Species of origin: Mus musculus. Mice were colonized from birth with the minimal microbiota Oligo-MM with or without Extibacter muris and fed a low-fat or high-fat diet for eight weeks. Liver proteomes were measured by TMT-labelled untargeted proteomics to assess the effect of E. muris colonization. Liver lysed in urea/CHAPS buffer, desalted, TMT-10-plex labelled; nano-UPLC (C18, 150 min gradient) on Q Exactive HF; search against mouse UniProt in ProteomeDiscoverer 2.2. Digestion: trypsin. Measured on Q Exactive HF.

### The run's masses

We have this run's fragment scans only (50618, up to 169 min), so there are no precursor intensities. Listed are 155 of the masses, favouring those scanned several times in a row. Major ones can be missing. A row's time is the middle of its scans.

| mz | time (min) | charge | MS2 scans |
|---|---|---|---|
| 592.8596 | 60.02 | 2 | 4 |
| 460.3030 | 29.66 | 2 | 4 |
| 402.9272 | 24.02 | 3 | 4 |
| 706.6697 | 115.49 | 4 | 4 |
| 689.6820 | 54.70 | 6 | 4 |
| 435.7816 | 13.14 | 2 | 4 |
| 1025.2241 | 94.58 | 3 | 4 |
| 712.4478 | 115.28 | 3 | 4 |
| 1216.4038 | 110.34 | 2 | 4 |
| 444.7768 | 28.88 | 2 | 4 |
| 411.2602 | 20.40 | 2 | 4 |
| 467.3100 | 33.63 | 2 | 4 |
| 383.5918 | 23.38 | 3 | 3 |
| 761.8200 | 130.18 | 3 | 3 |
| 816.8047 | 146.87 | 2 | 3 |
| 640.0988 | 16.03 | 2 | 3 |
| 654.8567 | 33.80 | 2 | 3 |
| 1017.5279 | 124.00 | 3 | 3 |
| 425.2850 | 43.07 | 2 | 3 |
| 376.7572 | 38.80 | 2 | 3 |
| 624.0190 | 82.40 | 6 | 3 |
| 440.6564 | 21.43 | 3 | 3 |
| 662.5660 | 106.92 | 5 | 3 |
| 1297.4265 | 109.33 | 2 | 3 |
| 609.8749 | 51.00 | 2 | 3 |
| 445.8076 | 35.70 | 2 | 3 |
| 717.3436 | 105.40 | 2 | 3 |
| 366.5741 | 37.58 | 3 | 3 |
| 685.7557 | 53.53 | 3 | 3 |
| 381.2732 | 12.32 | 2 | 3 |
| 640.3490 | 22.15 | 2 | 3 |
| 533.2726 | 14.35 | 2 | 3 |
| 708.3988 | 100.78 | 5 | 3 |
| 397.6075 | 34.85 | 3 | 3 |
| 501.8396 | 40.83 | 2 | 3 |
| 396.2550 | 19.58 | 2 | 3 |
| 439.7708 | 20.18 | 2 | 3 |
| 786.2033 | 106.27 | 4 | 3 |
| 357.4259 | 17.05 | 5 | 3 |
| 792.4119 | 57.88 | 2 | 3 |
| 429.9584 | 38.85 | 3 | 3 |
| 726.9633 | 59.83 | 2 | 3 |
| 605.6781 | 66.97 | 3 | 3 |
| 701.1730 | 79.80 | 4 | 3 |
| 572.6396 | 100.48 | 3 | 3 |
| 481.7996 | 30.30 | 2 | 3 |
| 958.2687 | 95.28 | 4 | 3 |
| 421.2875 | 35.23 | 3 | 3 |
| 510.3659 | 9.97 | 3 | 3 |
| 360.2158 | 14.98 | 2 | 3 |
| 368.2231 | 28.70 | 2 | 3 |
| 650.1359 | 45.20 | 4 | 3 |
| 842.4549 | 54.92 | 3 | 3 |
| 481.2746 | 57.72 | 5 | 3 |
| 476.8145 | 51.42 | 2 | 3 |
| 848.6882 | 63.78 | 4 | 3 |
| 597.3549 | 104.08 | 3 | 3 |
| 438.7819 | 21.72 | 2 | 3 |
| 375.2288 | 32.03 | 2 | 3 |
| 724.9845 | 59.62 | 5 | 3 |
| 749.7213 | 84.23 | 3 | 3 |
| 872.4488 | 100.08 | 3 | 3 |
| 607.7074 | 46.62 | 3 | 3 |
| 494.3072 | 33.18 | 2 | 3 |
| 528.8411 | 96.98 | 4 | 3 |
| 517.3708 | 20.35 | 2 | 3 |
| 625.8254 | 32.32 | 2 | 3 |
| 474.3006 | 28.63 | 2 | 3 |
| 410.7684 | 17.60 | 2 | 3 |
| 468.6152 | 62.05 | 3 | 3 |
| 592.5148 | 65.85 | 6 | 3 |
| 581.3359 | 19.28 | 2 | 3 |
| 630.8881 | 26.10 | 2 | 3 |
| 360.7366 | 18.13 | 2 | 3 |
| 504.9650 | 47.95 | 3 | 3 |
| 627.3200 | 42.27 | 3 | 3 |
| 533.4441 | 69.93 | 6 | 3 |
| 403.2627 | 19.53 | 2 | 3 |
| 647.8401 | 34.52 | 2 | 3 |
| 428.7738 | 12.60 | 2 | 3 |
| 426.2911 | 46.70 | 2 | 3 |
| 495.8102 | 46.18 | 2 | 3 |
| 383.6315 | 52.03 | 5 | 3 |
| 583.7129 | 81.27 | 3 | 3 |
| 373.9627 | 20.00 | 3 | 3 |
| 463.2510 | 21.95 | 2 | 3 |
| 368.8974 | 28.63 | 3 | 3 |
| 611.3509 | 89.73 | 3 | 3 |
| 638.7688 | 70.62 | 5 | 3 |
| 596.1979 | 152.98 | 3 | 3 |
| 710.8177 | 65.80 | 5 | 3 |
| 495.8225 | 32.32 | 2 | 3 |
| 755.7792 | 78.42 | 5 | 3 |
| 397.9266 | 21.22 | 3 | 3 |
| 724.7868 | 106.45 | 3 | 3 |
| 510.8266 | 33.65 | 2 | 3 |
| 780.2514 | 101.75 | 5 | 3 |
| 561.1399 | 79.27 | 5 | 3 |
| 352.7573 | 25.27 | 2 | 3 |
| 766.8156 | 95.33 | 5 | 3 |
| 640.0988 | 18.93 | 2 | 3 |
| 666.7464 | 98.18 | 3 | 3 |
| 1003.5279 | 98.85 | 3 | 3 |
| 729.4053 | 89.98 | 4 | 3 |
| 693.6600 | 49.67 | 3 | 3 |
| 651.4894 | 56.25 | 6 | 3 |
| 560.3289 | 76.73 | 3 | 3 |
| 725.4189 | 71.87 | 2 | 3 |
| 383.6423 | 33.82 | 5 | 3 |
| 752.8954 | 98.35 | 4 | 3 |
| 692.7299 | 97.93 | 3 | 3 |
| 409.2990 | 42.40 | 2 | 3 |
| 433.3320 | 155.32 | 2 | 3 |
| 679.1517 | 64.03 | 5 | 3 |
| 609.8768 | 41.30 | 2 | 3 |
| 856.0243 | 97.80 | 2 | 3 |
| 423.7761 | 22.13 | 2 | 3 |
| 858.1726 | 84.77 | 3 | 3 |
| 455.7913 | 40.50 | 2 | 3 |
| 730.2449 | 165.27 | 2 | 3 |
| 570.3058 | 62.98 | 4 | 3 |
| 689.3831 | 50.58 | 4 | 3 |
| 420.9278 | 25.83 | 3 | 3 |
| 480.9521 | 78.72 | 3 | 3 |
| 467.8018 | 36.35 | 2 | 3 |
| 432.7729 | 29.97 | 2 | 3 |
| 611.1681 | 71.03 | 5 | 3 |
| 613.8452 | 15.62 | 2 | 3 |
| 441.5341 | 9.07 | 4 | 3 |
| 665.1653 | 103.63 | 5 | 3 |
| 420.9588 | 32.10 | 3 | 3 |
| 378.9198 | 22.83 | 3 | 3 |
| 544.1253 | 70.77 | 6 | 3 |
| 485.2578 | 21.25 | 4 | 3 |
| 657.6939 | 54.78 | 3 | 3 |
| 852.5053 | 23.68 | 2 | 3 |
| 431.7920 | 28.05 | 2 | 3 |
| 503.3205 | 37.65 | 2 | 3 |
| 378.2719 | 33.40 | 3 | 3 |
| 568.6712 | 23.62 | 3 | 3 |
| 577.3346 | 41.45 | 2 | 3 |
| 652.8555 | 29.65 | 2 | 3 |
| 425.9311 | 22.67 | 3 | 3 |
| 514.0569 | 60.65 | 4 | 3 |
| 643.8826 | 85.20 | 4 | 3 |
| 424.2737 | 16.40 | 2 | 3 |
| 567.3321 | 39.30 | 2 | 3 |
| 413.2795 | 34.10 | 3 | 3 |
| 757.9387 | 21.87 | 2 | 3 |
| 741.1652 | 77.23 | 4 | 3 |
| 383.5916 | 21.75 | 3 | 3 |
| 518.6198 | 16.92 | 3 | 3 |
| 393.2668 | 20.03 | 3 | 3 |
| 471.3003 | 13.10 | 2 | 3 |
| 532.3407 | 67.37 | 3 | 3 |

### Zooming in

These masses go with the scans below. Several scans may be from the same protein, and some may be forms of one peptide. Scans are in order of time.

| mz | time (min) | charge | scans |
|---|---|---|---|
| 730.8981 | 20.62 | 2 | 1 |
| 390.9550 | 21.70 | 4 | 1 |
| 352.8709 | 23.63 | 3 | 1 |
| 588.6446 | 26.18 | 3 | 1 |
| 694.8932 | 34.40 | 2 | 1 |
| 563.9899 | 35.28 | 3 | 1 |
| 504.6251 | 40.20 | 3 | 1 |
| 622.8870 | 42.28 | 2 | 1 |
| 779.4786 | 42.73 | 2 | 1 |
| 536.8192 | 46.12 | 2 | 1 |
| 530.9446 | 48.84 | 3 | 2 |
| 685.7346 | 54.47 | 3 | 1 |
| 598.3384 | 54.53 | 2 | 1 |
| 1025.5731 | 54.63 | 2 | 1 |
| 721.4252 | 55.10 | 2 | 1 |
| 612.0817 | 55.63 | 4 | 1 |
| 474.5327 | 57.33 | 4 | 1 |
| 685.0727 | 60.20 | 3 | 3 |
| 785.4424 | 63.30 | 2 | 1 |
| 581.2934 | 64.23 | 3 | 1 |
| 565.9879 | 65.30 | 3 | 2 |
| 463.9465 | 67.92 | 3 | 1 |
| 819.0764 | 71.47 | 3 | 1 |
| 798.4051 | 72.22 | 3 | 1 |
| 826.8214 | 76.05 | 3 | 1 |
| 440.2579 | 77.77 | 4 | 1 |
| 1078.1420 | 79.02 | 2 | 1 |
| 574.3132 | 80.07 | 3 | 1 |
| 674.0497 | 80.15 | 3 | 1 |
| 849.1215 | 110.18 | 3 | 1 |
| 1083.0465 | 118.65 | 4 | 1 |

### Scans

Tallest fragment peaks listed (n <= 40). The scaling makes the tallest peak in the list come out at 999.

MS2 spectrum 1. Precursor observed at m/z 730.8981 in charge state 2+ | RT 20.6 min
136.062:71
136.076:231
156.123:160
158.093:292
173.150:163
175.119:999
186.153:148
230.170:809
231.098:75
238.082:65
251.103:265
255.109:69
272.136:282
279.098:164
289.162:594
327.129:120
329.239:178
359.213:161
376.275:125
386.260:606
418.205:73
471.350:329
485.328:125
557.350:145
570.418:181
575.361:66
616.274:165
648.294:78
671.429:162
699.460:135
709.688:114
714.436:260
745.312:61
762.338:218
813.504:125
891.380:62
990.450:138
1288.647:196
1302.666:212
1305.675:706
Proposed sequence: IK[TMT6plex]VENTEENR (confidence 0.99)
Peak labels:
- 158.093: y1-NH3+
- 175.119: y1+
- 230.170: tag ion
- 272.136: y2-NH3+
- 289.162: y2+
- 418.205: y3+
- 471.350: b2+
- 570.418: b3+
- 648.294: y5+
- 699.460: b4+
- 745.312: y6-NH3+
- 762.338: y6+
- 813.504: b5+
- 891.380: y7+
- 990.450: y8+

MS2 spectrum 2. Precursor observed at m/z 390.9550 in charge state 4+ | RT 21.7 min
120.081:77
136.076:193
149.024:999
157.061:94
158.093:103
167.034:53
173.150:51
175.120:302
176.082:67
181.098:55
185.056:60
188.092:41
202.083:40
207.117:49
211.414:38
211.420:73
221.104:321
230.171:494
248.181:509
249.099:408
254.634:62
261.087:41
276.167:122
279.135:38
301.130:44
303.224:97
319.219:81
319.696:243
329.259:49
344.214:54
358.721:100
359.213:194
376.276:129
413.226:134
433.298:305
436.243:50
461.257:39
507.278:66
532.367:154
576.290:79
Proposed sequence: [TMT6plex]-SNPTLNEYHTR (confidence 0.90)
Peak labels:
- 136.076: Imm-Y
- 158.093: y1-NH3+
- 175.120: y1+
- 207.117: y3++
- 230.171: tag ion
- 276.167: y2+
- 413.226: y3+
- 576.290: y4+

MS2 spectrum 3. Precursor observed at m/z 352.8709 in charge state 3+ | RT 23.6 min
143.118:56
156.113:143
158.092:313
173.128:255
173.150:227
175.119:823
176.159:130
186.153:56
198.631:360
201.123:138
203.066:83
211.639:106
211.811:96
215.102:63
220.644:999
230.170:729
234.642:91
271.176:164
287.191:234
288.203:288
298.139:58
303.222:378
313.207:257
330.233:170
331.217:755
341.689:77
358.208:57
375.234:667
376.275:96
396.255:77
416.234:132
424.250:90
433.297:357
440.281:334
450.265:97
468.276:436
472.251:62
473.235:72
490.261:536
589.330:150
Proposed sequence: [TMT6plex]-THVDSLR (confidence 0.99)
Peak labels:
- 158.092: y1-NH3+
- 173.128: internal-SL-CO
- 175.119: y1+
- 201.123: internal-SL
- 203.066: internal-DS
- 215.102: internal-VD
- 230.170: tag ion
- 234.642: b2++
- 271.176: y2-NH3+
- 288.203: y2+
- 303.222: a1+
- 331.217: b1+
- 341.689: b4++
- 358.208: y3-NH3+
- 375.234: y3+
- 440.281: a2+
- 450.265: b2-H2O+
- 468.276: b2+
- 472.251: y4-H2O+
- 473.235: y4-NH3+
- 490.261: y4+
- 589.330: y5+

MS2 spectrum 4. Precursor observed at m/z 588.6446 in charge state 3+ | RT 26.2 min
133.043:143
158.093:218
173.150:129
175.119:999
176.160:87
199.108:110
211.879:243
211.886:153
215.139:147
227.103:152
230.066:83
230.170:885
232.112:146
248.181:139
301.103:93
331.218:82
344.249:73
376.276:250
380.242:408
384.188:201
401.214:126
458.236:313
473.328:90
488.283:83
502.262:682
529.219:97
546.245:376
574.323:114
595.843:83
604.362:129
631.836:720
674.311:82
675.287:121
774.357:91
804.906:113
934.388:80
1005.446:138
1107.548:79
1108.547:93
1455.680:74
Proposed sequence: [TMT6plex]-GK[TMT6plex]DTTEGDTPER (confidence 0.99)
Peak labels:
- 158.093: y1-NH3+
- 175.119: y1+
- 199.108: internal-TP
- 227.103: internal-PE
- 230.170: tag ion
- 380.242: b3++
- 384.188: y3-NH3+
- 401.214: y3+
- 502.262: y4+
- 574.323: b7++
- 631.836: b8++
- 674.311: y6+
- 1005.446: y9+

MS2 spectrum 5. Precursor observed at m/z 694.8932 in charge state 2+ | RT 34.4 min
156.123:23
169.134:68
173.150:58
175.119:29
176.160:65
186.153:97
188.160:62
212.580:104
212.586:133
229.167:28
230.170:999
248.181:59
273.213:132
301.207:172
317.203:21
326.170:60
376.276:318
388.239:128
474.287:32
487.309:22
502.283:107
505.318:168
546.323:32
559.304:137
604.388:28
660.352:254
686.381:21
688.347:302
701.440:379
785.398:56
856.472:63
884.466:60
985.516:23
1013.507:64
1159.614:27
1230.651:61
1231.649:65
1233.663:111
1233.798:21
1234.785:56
Proposed sequence: [TMT6plex]-ASNGEPVEK[TMT6plex] (confidence 0.99)
Peak labels:
- 230.170: tag ion
- 273.213: a1+
- 301.207: b1+
- 326.170: internal-EPV
- 376.276: y1+
- 388.239: b2+
- 474.287: a3+
- 487.309: y2-H2O+
- 502.283: b3+
- 505.318: y2+
- 559.304: b4+
- 604.388: y3+
- 660.352: a5+
- 686.381: p-NH3++
- 688.347: b5+
- 701.440: y4+
- 785.398: b6+
- 856.472: a7+
- 884.466: b7+
- 985.516: a8+
- 1013.507: b8+

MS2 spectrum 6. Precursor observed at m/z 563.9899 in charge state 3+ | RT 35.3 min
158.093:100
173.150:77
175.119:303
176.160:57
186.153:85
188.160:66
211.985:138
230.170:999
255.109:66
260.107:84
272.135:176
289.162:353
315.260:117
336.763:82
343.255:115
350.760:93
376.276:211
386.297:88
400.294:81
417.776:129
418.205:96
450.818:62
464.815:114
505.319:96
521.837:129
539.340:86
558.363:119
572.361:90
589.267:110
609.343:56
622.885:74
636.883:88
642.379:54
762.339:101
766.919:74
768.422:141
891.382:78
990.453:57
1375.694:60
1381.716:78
Relative to scan 1, the neutral mass is about 229.17 Da heavier. Recurring here: scan 1's y1+, y2+, y3+, y6+, y7+ and y8+.
Proposed sequence: [TMT6plex]-IK[TMT6plex]VENTEENR (confidence 0.99)
Peak labels:
- 158.093: y1-NH3+
- 175.119: y1+
- 230.170: tag ion
- 272.135: y2-NH3+
- 289.162: y2+
- 315.260: a1+
- 343.255: b1+
- 350.760: b2++
- 400.294: b3++
- 418.205: y3+
- 464.815: b4++
- 521.837: b5++
- 572.361: b6++
- 636.883: b7++
- 762.339: y6+
- 891.382: y7+
- 990.453: y8+

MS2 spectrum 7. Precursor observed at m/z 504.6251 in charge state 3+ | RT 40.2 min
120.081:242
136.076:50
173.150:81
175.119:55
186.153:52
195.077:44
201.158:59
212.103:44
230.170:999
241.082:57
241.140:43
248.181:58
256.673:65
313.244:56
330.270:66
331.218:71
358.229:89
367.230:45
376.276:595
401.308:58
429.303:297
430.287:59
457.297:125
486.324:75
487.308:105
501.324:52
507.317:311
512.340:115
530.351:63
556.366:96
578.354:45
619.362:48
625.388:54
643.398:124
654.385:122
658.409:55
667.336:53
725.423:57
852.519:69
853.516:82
Proposed sequence: K[TMT6plex]ATQEAFMK[TMT6plex] (confidence 0.85); [TMT6plex]-KATQEAFMK[TMT6plex] (confidence 0.10)
Localization is not certain.
Peak labels, assuming the first:
- 120.081: Imm-F
- 230.170: tag ion
- 256.673: b3-H2O++
- 330.270: a1+
- 376.276: y1+
- 401.308: a2+
- 429.303: b2+
- 507.317: y2+
- 512.340: b3-H2O+
- 530.351: b3+
- 654.385: y3+
- 658.409: b4+
- 725.423: y4+

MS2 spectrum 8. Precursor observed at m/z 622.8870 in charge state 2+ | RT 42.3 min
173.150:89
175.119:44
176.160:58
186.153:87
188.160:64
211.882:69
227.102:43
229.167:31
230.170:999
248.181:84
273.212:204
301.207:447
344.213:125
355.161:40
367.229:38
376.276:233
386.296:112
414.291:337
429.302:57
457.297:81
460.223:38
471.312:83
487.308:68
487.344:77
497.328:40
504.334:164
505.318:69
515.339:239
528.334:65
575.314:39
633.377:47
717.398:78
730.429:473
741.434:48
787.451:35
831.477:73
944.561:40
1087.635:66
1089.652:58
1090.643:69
Proposed sequence: [TMT6plex]-ALTPEQK[TMT6plex] (confidence 0.99)
Peak labels:
- 227.102: internal-PE
- 230.170: tag ion
- 273.212: a1+
- 301.207: b1+
- 355.161: internal-PEQ
- 376.276: y1+
- 386.296: a2+
- 414.291: b2+
- 487.308: y2-NH3+
- 487.344: a3+
- 497.328: b3-H2O+
- 504.334: y2+
- 515.339: b3+
- 633.377: y3+
- 730.429: y4+
- 741.434: b5+
- 831.477: y5+
- 944.561: y6+

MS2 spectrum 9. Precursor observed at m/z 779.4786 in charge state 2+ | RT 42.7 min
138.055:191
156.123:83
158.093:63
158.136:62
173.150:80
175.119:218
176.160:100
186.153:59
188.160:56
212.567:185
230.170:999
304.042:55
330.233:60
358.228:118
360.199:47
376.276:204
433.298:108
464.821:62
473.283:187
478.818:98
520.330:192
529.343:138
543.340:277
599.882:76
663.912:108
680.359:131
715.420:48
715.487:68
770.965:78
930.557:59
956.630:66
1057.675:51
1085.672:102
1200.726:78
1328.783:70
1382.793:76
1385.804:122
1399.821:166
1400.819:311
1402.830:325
Proposed sequence: [TMT6plex]-QK[TMT6plex]LQELQGR (confidence 0.99)
Peak labels:
- 158.093: y1-NH3+
- 175.119: y1+
- 230.170: tag ion
- 330.233: a1+
- 358.228: b1+
- 360.199: y3+
- 473.283: y4+
- 478.818: b4++
- 543.340: b5++
- 599.882: b6++
- 663.912: b7++
- 715.487: b2+
- 770.965: p-NH3++
- 956.630: b4+
- 1057.675: a5+
- 1085.672: b5+
- 1200.726: y8+

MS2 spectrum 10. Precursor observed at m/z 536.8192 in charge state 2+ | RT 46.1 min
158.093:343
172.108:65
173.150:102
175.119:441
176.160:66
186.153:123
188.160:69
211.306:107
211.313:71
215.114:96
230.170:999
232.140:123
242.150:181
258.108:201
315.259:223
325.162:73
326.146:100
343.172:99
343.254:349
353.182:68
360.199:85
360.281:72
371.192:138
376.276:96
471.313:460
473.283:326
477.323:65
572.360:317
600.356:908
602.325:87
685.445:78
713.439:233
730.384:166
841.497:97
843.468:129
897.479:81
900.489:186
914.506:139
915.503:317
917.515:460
Relative to scan 9, this peptide measures about 485.32 Da lighter. The peaks in common include that scan's y1+, y3+ and y4+. Moved by the same mass: that scan's b4+ to 471.313 (b2+ here), b5+ to 600.356 (b3+ here).
Proposed sequence: [TMT6plex]-LQELQGR (confidence 0.99)
Peak labels:
- 158.093: y1-NH3+
- 175.119: y1+
- 215.114: y2-NH3+
- 230.170: tag ion
- 232.140: y2+
- 242.150: internal-LQ
- 258.108: internal-QE
- 315.259: a1+
- 343.172: y3-NH3+
- 343.254: b1+
- 353.182: internal-QEL-H2O
- 360.199: y3+
- 371.192: internal-QEL
- 471.313: b2+
- 473.283: y4+
- 572.360: a3+
- 600.356: b3+
- 602.325: y5+
- 685.445: a4+
- 713.439: b4+
- 730.384: y6+
- 841.497: b5+

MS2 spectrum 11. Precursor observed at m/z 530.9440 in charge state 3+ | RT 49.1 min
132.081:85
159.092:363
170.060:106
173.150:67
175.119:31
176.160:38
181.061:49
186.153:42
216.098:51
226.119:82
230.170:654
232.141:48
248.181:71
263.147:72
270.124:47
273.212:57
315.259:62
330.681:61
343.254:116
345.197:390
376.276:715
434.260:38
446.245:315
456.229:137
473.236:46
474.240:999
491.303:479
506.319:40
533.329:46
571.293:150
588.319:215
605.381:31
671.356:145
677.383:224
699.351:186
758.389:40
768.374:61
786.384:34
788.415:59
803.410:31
Proposed sequence: [TMT6plex]-DEPQSQWDK[TMT6plex] (confidence 0.99)
Peak labels:
- 159.092: Imm-W
- 216.098: internal-QS
- 226.119: internal-PQ
- 230.170: tag ion
- 330.681: y3-NH3++
- 345.197: b1+
- 376.276: y1+
- 446.245: a2+
- 456.229: b2-H2O+
- 474.240: b2+
- 491.303: y2+
- 571.293: b3+
- 671.356: a4+
- 677.383: y3+
- 699.351: b4+
- 758.389: a5+
- 768.374: b5-H2O+
- 786.384: b5+
- 788.415: y4-NH3+

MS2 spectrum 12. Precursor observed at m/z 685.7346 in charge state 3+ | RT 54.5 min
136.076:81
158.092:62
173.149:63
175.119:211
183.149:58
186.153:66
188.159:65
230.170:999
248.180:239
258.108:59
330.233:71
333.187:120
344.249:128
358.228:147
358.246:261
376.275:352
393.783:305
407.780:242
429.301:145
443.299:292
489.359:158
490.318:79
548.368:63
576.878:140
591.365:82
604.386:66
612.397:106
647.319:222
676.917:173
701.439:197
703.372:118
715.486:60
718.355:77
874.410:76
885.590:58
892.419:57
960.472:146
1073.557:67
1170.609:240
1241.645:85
Proposed sequence: [TMT6plex]-QK[TMT6plex]VAPLGAELQESAR (confidence 0.99)
Peak labels:
- 158.092: y1-NH3+
- 175.119: y1+
- 230.170: tag ion
- 258.108: internal-QE
- 330.233: a1+
- 333.187: y3+
- 358.228: b1+
- 358.246: b2++
- 407.780: b3++
- 443.299: b4++
- 548.368: b6++
- 576.878: b7++
- 612.397: b8++
- 676.917: b9++
- 703.372: y6+
- 715.486: b2+
- 885.590: b4+
- 960.472: y9+
- 1073.557: y10+
- 1170.609: y11+
- 1241.645: y12+

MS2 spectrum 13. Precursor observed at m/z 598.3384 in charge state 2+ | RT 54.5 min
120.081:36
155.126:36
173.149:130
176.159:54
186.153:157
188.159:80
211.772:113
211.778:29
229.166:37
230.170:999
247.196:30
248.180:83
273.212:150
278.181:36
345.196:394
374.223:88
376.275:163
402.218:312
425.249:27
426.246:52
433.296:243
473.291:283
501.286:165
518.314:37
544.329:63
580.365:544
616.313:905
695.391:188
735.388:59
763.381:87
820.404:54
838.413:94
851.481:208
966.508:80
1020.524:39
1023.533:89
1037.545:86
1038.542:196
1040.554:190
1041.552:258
Proposed sequence: [TMT6plex]-DGVDFGK[TMT6plex] (confidence 0.99)
Peak labels:
- 120.081: Imm-F
- 230.170: tag ion
- 345.196: b1+
- 374.223: a2+
- 376.275: y1+
- 402.218: b2+
- 426.246: y6++
- 433.296: y2+
- 473.291: a3+
- 501.286: b3+
- 580.365: y3+
- 616.313: b4+
- 695.391: y4+
- 735.388: a5+
- 763.381: b5+
- 820.404: b6+
- 851.481: y6+

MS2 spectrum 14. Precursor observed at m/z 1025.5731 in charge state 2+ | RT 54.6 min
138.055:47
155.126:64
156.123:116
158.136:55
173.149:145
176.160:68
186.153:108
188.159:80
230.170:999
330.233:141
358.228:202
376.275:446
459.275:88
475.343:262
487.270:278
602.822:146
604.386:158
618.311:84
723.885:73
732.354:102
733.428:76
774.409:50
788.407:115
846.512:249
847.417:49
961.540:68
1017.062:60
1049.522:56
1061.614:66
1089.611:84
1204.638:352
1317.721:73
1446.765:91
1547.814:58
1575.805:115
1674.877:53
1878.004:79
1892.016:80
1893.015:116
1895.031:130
Proposed sequence: [TMT6plex]-QEMNK[TMT6plex]DLEEVK[TMT6plex] (confidence 0.99)
Peak labels:
- 230.170: tag ion
- 330.233: a1+
- 358.228: b1+
- 376.275: y1+
- 459.275: a2+
- 475.343: y2+
- 487.270: b2+
- 602.822: b6++
- 604.386: y3+
- 618.311: b3+
- 723.885: b8++
- 732.354: b4+
- 733.428: y4+
- 788.407: b9++
- 846.512: y5+
- 961.540: y6+
- 1017.062: p-NH3++
- 1061.614: a5+
- 1089.611: b5+
- 1204.638: b6+
- 1317.721: b7+
- 1446.765: b8+
- 1547.814: a9+
- 1575.805: b9+
- 1674.877: b10+

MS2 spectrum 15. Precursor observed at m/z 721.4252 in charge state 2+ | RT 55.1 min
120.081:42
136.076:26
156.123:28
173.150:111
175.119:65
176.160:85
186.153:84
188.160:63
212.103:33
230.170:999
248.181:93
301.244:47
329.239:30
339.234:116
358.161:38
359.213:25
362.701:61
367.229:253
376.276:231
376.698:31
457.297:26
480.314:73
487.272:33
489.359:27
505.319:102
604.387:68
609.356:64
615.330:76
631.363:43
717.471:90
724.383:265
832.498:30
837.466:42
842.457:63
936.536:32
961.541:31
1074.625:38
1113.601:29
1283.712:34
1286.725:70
Proposed sequence: [TMT6plex]-HLEDIVEK[TMT6plex] as its M+1 isotope (confidence 0.90)
Peak labels:
- 230.170: tag ion
- 339.234: a1+
- 358.161: internal-LED
- 367.229: b1+
- 376.276: y1+
- 480.314: b2+
- 505.319: y2+
- 604.387: y3+
- 609.356: b3+
- 717.471: y4+
- 724.383: b4+
- 832.498: y5+
- 837.466: b5+
- 936.536: b6+
- 961.541: y6+
- 1074.625: y7+

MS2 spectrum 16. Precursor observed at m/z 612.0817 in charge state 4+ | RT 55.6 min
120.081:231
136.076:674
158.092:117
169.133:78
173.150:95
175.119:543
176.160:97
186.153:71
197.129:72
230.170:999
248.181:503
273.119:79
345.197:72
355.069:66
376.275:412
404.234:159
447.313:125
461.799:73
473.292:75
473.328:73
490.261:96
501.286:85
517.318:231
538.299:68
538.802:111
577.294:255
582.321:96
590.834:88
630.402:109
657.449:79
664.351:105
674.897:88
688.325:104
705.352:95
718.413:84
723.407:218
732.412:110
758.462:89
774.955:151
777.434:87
Proposed sequence: [TMT6plex]-SSILQHERPVSIYQSSIDR as its M+1 isotope (confidence 0.99)
Peak labels:
- 136.076: Imm-Y
- 158.092: y1-NH3+
- 169.133: internal-PV-CO
- 175.119: y1+
- 197.129: internal-PV
- 230.170: tag ion
- 273.119: y2-NH3+
- 404.234: b2+
- 490.261: y4+
- 517.318: b3+
- 577.294: y5+
- 582.321: b8-NH3++
- 590.834: b8++
- 630.402: b4+
- 688.325: y6-NH3+
- 705.352: y6+
- 723.407: b11-H2O++
- 732.412: b11++
- 758.462: b5+

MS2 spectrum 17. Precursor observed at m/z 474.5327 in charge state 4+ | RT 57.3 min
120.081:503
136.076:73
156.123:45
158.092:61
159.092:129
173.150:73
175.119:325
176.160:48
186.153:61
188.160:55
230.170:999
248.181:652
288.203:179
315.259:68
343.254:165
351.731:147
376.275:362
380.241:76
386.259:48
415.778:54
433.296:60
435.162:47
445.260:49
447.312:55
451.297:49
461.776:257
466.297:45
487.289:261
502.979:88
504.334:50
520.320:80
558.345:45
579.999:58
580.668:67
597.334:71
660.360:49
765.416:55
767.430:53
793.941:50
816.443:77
Proposed sequence: [TMT6plex]-K[TMT6plex]DGVDFGK[TMT6plex]WR (confidence 0.90)
Peak labels:
- 120.081: Imm-F
- 158.092: y1-NH3+
- 159.092: Imm-W
- 175.119: y1+
- 230.170: tag ion
- 351.731: b2++
- 380.241: b3++
- 461.776: y5++
- 487.289: b5++
- 597.334: y8++

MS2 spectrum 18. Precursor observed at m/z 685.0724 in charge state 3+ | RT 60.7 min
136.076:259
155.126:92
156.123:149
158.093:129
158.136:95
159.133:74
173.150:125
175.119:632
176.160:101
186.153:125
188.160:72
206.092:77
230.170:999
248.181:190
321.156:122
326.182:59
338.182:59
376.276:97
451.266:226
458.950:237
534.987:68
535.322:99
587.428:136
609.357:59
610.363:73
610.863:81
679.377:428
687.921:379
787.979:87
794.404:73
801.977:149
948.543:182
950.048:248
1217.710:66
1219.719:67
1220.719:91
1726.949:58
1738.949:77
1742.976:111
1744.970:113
Proposed sequence: [TMT6plex]-K[TMT6plex]WK[TMT6plex]EDVELYR (confidence 0.99)
Peak labels:
- 136.076: Imm-Y
- 158.093: y1-NH3+
- 175.119: y1+
- 230.170: tag ion
- 321.156: y2-NH3+
- 338.182: y2+
- 451.266: y3+
- 587.428: b1+
- 679.377: y5+
- 687.921: b5++
- 794.404: y6+
- 801.977: b7++

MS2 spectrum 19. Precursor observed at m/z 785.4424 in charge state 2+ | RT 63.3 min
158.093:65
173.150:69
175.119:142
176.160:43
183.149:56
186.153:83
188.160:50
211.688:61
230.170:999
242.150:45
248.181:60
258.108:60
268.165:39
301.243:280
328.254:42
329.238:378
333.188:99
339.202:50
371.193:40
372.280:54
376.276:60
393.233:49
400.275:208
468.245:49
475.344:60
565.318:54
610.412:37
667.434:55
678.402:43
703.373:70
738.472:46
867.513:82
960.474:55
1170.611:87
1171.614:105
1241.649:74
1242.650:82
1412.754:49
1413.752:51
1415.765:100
Compared with scan 12, this peptide measures about 485.31 Da lighter. The peaks in common include that scan's y1+, y3+, y6+, y9+, y11+ and y12+. Shifted by that mass: that scan's b4+ to 400.275 (b2+ here).
Proposed sequence: [TMT6plex]-VAPLGAELQESAR (confidence 0.99)
Peak labels:
- 158.093: y1-NH3+
- 175.119: y1+
- 230.170: tag ion
- 242.150: internal-LQ
- 258.108: internal-QE
- 268.165: internal-PLG
- 301.243: a1+
- 329.238: b1+
- 333.188: y3+
- 339.202: internal-APLG
- 371.193: internal-ELQ
- 372.280: a2+
- 400.275: b2+
- 468.245: internal-PLGAE
- 610.412: b4+
- 667.434: b5+
- 703.373: y6+
- 738.472: b6+
- 867.513: b7+
- 960.474: y9+
- 1170.611: y11+
- 1171.614: y11+ 13C
- 1241.649: y12+
- 1242.650: y12+ 13C

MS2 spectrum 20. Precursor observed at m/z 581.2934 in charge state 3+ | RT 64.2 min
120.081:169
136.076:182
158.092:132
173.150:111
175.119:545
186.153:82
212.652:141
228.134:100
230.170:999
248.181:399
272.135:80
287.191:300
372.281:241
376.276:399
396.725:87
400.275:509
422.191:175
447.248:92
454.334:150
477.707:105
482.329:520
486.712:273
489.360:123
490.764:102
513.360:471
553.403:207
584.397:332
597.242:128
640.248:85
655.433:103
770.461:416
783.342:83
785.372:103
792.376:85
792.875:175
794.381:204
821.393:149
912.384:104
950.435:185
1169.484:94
Proposed sequence: [TMT6plex]-GILAADESVGTMGNR plus a sodium ion in place of a proton (+21.982 Da), site not determined (confidence 0.90)
Peak labels:
- 158.092: y1-NH3+
- 175.119: y1+
- 230.170: tag ion
- 272.135: y2-NH3+
- 287.191: b1+
- 372.281: a2+
- 400.275: b2+
- 477.707: y9-H2O++
- 486.712: y9++
- 513.360: b3+
- 584.397: b4+
- 655.433: b5+
- 770.461: b6+
- 821.393: y8+

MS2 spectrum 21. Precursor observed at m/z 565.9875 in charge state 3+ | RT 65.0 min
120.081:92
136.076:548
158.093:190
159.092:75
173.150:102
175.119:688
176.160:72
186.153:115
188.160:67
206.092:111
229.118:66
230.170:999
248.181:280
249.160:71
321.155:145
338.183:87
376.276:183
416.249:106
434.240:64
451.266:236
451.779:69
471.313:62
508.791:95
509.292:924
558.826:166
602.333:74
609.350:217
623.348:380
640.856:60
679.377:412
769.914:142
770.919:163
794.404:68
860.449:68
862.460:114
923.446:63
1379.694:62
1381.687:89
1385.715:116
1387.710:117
Relative to scan 18, this peptide measures about 357.25 Da lighter. The peaks in common include scan 18's y1+, y2+, y3+, y5+ and y6+. Moved by the same mass, divided by the ion's charge: that scan's b5++ to 509.292 (b4++ here), b7++ to 623.348 (b6++ here).
Proposed sequence: [TMT6plex]-WK[TMT6plex]EDVELYR (confidence 0.99)
Peak labels:
- 136.076: Imm-Y
- 158.093: y1-NH3+
- 159.092: Imm-W
- 175.119: y1+
- 229.118: internal-VE
- 230.170: tag ion
- 321.155: y2-NH3+
- 338.183: y2+
- 416.249: b1+
- 434.240: y3-NH3+
- 451.266: y3+
- 451.779: b3++
- 509.292: b4++
- 558.826: b5++
- 602.333: internal-K[TMT6plex]ED
- 623.348: b6++
- 640.856: y8++
- 679.377: y5+
- 794.404: y6+
- 923.446: y7+

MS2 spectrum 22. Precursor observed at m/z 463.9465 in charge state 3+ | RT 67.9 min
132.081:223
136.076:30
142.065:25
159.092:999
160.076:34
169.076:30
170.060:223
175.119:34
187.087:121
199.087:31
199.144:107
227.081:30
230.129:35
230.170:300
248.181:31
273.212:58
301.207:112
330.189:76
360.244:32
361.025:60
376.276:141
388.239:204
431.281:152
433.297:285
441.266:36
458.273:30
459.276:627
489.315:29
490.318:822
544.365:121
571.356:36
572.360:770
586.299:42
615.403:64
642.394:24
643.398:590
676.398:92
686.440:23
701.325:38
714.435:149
Proposed sequence: [TMT6plex]-ASALAAWGGK[TMT6plex] (confidence 0.99)
Peak labels:
- 159.092: Imm-W
- 230.170: tag ion
- 273.212: a1+
- 301.207: b1+
- 330.189: y4-NH3++
- 360.244: a2+
- 376.276: y1+
- 388.239: b2+
- 431.281: a3+
- 433.297: y2+
- 441.266: b3-H2O+
- 458.273: p-NH3+++
- 459.276: b3+
- 490.318: y3+
- 544.365: a4+
- 572.360: b4+
- 615.403: a5+
- 643.398: b5+
- 676.398: y4+
- 686.440: a6+
- 714.435: b6+

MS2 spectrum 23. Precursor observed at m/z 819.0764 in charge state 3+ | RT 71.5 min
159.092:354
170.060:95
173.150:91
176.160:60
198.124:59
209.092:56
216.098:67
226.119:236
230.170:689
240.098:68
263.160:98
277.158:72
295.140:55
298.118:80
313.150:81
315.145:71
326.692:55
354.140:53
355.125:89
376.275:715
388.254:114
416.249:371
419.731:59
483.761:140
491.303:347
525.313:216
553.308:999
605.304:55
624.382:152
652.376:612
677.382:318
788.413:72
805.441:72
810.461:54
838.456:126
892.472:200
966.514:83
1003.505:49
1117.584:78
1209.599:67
Relative to scan 11, the neutral mass is about 864.40 Da heavier. Shared peaks include scan 11's y1+, y2+ and y3+. Moved by the same mass: that scan's b1+ to 1209.599 (b7+ here).
Proposed sequence: [TMT6plex]-WHVWQQDEPQSQWDK[TMT6plex] (confidence 0.99)
Peak labels:
- 159.092: Imm-W
- 198.124: internal-PQ-CO
- 216.098: internal-QS
- 226.119: internal-PQ
- 230.170: tag ion
- 277.158: b2++
- 295.140: internal-PQS-H2O
- 313.150: internal-PQS
- 315.145: internal-WQ
- 326.692: b3++
- 376.275: y1+
- 388.254: a1+
- 416.249: b1+
- 419.731: b4++
- 483.761: b5++
- 491.303: y2+
- 525.313: a2+
- 553.308: b2+
- 605.304: b7++
- 624.382: a3+
- 652.376: b3+
- 677.382: y3+
- 788.413: y4-NH3+
- 805.441: y4+
- 810.461: a4+
- 838.456: b4+
- 892.472: y5+
- 966.514: b5+
- 1003.505: y6-NH3+
- 1117.584: y7+
- 1209.599: b7+

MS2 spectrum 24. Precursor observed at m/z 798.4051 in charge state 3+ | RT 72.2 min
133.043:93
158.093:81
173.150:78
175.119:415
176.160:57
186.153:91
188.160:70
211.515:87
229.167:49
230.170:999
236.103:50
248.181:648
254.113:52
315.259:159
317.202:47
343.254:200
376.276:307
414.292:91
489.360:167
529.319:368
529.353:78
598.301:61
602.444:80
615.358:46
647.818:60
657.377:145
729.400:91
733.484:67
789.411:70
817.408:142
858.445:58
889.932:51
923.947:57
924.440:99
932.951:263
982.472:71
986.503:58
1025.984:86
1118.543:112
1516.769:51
Proposed sequence: no confident match

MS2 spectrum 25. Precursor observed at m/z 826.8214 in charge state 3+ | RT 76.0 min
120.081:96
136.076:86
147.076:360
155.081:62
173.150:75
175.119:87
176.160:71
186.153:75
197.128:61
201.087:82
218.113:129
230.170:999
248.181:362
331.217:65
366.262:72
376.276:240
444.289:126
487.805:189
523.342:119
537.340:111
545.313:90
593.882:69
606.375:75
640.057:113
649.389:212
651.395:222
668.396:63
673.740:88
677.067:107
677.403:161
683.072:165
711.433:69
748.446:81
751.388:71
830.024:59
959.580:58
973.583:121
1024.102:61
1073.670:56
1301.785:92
Proposed sequence: [TMT6plex]-TK[TMT6plex]AQSVIDK[TMT6plex]ASETLTAQ (confidence 0.99)
Peak labels:
- 147.076: y1+
- 201.087: y2-NH3+
- 218.113: y2+
- 230.170: tag ion
- 331.217: b1+
- 444.289: b4++
- 487.805: b5++
- 537.340: b6++
- 593.882: b7++
- 651.395: b8++
- 830.024: b9++
- 973.583: b12++
- 1024.102: b13++
- 1073.670: b6+
- 1301.785: b8+

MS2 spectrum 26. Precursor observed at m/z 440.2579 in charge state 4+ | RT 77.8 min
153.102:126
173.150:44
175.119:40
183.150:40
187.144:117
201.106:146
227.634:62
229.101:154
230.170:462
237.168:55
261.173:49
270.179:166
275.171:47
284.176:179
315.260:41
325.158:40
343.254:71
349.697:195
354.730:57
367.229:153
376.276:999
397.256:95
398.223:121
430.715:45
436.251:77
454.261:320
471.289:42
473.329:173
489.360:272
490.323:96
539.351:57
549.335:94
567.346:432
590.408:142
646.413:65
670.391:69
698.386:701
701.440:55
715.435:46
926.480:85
Proposed sequence: [TMT6plex]-HSLMPMLETLK[TMT6plex] (confidence 0.99)
Peak labels:
- 201.106: internal-MP-CO
- 227.634: b2++
- 229.101: internal-MP
- 230.170: tag ion
- 275.171: b3-H2O++
- 284.176: b3++
- 349.697: b4++
- 367.229: b1+
- 376.276: y1+
- 398.223: b5++
- 436.251: b2-H2O+
- 454.261: b2+
- 489.360: y2+
- 539.351: a3+
- 549.335: b3-H2O+
- 567.346: b3+
- 590.408: y3+
- 670.391: a4+
- 698.386: b4+
- 701.440: y4-H2O+
- 926.480: b6+

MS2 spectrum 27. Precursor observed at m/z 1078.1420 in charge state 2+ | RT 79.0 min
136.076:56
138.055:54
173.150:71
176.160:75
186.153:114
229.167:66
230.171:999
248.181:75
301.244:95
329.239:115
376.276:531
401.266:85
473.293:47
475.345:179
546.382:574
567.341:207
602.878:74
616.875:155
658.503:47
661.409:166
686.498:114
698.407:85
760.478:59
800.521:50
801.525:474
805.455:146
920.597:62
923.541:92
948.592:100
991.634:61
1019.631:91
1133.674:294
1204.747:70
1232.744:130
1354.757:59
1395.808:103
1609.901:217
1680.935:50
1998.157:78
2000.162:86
Proposed sequence: [TMT6plex]-VK[TMT6plex]DFANVYVDAVK[TMT6plex] (confidence 0.99)
Peak labels:
- 136.076: Imm-Y
- 230.171: tag ion
- 301.244: a1+
- 329.239: b1+
- 376.276: y1+
- 473.293: internal-K[TMT6plex]D
- 475.345: y2+
- 546.382: y3+
- 567.341: b6++
- 616.875: b7++
- 658.503: a2+
- 661.409: y4+
- 686.498: b2+
- 698.407: b8++
- 760.478: y5+
- 801.525: b3+
- 805.455: b10++
- 920.597: a4+
- 923.541: y6+
- 948.592: b4+
- 991.634: a5+
- 1019.631: b5+
- 1133.674: b6+
- 1204.747: a7+
- 1232.744: b7+
- 1354.757: y10+
- 1395.808: b8+
- 1609.901: b10+
- 1680.935: b11+

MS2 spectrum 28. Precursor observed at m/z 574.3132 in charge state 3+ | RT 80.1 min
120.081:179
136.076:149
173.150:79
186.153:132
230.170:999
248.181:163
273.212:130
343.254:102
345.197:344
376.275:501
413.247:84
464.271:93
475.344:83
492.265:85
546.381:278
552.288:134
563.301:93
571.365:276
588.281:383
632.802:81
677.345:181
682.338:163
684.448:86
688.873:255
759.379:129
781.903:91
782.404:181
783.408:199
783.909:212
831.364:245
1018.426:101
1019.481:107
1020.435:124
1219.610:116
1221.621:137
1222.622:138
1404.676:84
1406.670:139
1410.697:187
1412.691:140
Compared with scan 27, this peptide measures about 434.35 Da lighter. The peaks in common include scan 27's y1+, y2+ and y3+.
Proposed sequence: [TMT6plex]-DFANVYVDAVK[TMT6plex], carrying a sodium ion in place of a proton (+21.982 Da) at an undetermined site (confidence 0.90)
Peak labels:
- 120.081: Imm-F
- 136.076: Imm-Y
- 230.170: tag ion
- 345.197: b1+
- 376.275: y1+
- 464.271: a2+
- 475.344: y2+
- 492.265: b2+
- 546.381: y3+
- 563.301: b3+
- 677.345: b4+
- 688.873: y10++

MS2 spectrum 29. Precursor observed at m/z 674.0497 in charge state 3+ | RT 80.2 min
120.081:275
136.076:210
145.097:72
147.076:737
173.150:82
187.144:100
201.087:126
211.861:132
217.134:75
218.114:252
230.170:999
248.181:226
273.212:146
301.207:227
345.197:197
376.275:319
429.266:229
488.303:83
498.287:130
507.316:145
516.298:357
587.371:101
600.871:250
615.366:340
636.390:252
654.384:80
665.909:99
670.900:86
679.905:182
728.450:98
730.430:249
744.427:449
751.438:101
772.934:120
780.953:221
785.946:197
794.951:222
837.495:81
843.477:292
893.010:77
Compared with scan 25, this peptide measures about 458.32 Da lighter. The peaks in common include that scan's y1+ and y2+. Moved by the same mass, divided by the ion's charge: that scan's b6+ to 615.366 (b4+ here), b8+ to 843.477 (b6+ here), b9++ to 600.871 (b7++ here), b12++ to 744.427 (b10++ here), b13++ to 794.951 (b11++ here).
Proposed sequence: [TMT6plex]-AQSVIDK[TMT6plex]ASETLTAQ (confidence 0.99)
Peak labels:
- 147.076: y1+
- 201.087: y2-NH3+
- 218.114: y2+
- 230.170: tag ion
- 273.212: a1+
- 301.207: b1+
- 429.266: b2+
- 488.303: a3+
- 498.287: b3-H2O+
- 516.298: b3+
- 587.371: a4+
- 600.871: b7++
- 615.366: b4+
- 636.390: b8++
- 670.900: b9-H2O++
- 679.905: b9++
- 728.450: b5+
- 744.427: b10++
- 785.946: b11-H2O++
- 794.951: b11++
- 843.477: b6+
- 893.010: b13-H2O++

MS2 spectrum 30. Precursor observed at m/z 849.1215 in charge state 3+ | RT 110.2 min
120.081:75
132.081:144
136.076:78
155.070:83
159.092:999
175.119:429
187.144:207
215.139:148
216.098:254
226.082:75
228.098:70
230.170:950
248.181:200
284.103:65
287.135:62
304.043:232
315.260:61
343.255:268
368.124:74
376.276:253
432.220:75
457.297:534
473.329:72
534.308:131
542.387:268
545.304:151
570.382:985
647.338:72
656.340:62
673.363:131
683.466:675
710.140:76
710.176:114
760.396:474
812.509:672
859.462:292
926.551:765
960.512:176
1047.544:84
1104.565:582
Proposed sequence: [TMT6plex]-LNLLENWDTLGSTVSQLQER (confidence 0.99)
Peak labels:
- 159.092: Imm-W
- 175.119: y1+
- 187.144: internal-TL-CO
- 215.139: internal-TL
- 216.098: internal-SQ
- 230.170: tag ion
- 287.135: y2-NH3+
- 315.260: a1+
- 343.255: b1+
- 432.220: y3+
- 457.297: b2+
- 542.387: a3+
- 545.304: y4+
- 570.382: b3+
- 656.340: y5-NH3+
- 673.363: y5+
- 683.466: b4+
- 760.396: y6+
- 812.509: b5+
- 859.462: y7+
- 926.551: b6+
- 960.512: y8+
- 1047.544: y9+
- 1104.565: y10+

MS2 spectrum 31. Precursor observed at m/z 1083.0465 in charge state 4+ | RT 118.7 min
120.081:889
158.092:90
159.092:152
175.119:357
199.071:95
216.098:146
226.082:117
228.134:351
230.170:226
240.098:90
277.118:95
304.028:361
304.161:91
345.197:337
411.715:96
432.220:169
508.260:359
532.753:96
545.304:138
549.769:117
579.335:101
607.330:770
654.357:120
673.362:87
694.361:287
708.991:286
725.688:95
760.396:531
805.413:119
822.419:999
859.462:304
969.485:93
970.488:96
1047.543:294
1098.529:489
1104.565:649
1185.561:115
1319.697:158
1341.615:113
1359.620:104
Proposed sequence: [TMT6plex]-DYVSQFESSSLGQQLNLNLLENWDTLGSTVSQLQER as its M+1 isotope (confidence 0.85)
Peak labels:
- 120.081: Imm-F
- 158.092: y1-NH3+
- 159.092: Imm-W
- 175.119: y1+
- 216.098: internal-SQ
- 228.134: internal-LN
- 230.170: tag ion
- 277.118: internal-FE
- 304.161: y2+
- 345.197: b1+
- 432.220: y3+
- 508.260: b2+
- 545.304: y4+
- 579.335: a3+
- 607.330: b3+
- 673.362: y5+
- 694.361: b4+
- 760.396: y6+
- 822.419: b5+
- 859.462: y7+
- 969.485: b6+
- 970.488: b6+ 13C
- 1047.543: y9+
- 1098.529: b7+
- 1104.565: y10+
- 1185.561: b8+
- 1341.615: b10-H2O+
- 1359.620: b10+

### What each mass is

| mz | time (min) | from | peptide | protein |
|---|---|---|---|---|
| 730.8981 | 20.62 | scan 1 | IK[TMT6plex]VENTEENR | Aldob |
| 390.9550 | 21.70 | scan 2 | [TMT6plex]-SNPTLNEYHTR | Apoa1 |
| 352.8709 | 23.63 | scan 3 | [TMT6plex]-THVDSLR | Apoa1 |
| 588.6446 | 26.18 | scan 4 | [TMT6plex]-GK[TMT6plex]DTTEGDTPER | Abcb11 |
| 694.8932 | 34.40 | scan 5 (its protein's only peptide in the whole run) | [TMT6plex]-ASNGEPVEK[TMT6plex] | Mien1 (rests on one peptide) |
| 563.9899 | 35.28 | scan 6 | [TMT6plex]-IK[TMT6plex]VENTEENR | Aldob |
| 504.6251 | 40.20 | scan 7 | K[TMT6plex]ATQEAFMK[TMT6plex] (site uncertain) | Aldob |
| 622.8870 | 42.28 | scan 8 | [TMT6plex]-ALTPEQK[TMT6plex] | Aldob (or a close relative) |
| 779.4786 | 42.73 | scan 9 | [TMT6plex]-QK[TMT6plex]LQELQGR | Apoa1 |
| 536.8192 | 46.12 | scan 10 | [TMT6plex]-LQELQGR | Apoa1 (or a close relative) |
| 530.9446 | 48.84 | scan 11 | [TMT6plex]-DEPQSQWDK[TMT6plex] | Apoa1 |
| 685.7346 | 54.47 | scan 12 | [TMT6plex]-QK[TMT6plex]VAPLGAELQESAR | Apoa1 |
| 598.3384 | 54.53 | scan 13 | [TMT6plex]-DGVDFGK[TMT6plex] | Aldob |
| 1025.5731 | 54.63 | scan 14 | [TMT6plex]-QEMNK[TMT6plex]DLEEVK[TMT6plex] | Apoa1 |
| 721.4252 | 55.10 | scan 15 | [TMT6plex]-HLEDIVEK[TMT6plex] as its M+1 isotope | Rrbp1 |
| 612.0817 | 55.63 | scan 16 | [TMT6plex]-SSILQHERPVSIYQSSIDR as its M+1 isotope | Sorbs2 |
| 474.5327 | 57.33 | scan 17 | [TMT6plex]-K[TMT6plex]DGVDFGK[TMT6plex]WR | Aldob |
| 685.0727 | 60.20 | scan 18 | [TMT6plex]-K[TMT6plex]WK[TMT6plex]EDVELYR | Apoa1 |
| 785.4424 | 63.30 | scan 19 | [TMT6plex]-VAPLGAELQESAR | Apoa1 |
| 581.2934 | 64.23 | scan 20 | [TMT6plex]-GILAADESVGTMGNR and a sodium ion in place of a proton (+21.982 Da), position not fixed by the fragments | Aldob |
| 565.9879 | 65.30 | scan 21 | [TMT6plex]-WK[TMT6plex]EDVELYR | Apoa1 |
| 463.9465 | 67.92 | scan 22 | [TMT6plex]-ASALAAWGGK[TMT6plex] | Aldob |
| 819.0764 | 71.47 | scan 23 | [TMT6plex]-WHVWQQDEPQSQWDK[TMT6plex] | Apoa1 |
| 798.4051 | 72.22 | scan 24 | unknown | - |
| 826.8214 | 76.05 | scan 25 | [TMT6plex]-TK[TMT6plex]AQSVIDK[TMT6plex]ASETLTAQ | a variant or close relative of Apoa1 |
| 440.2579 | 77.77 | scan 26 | [TMT6plex]-HSLMPMLETLK[TMT6plex] | Apoa1 |
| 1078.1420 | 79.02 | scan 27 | [TMT6plex]-VK[TMT6plex]DFANVYVDAVK[TMT6plex] | Apoa1 |
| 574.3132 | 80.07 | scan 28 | [TMT6plex]-DFANVYVDAVK[TMT6plex] with a sodium ion in place of a proton (+21.982 Da) (unlocalised) | Apoa1 |
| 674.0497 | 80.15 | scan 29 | [TMT6plex]-AQSVIDK[TMT6plex]ASETLTAQ | a variant or close relative of Apoa1 |
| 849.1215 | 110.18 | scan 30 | [TMT6plex]-LNLLENWDTLGSTVSQLQER | Apoa1 |
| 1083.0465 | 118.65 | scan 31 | [TMT6plex]-DYVSQFESSSLGQQLNLNLLENWDTLGSTVSQLQER as its M+1 isotope | Apoa1 |

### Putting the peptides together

- Scans 1, 6, 7, 8, 13, 17, 20 and 22: 7 peptides of Fructose-bisphosphate aldolase B (Aldob, Q91Y97). These scans cover residues 7-13, 29-43, 47-56, 140-149, 308-317 and 322-330 of its 364 residues. 1 of the peptides could also come from a close relative.
- Scans 2, 3, 9, 10, 11, 12, 14, 18, 19, 21, 23, 25, 26, 27, 28, 29, 30 and 31: 18 peptides of Apolipoprotein A-I (Apoa1, Q00623) or of its close relatives.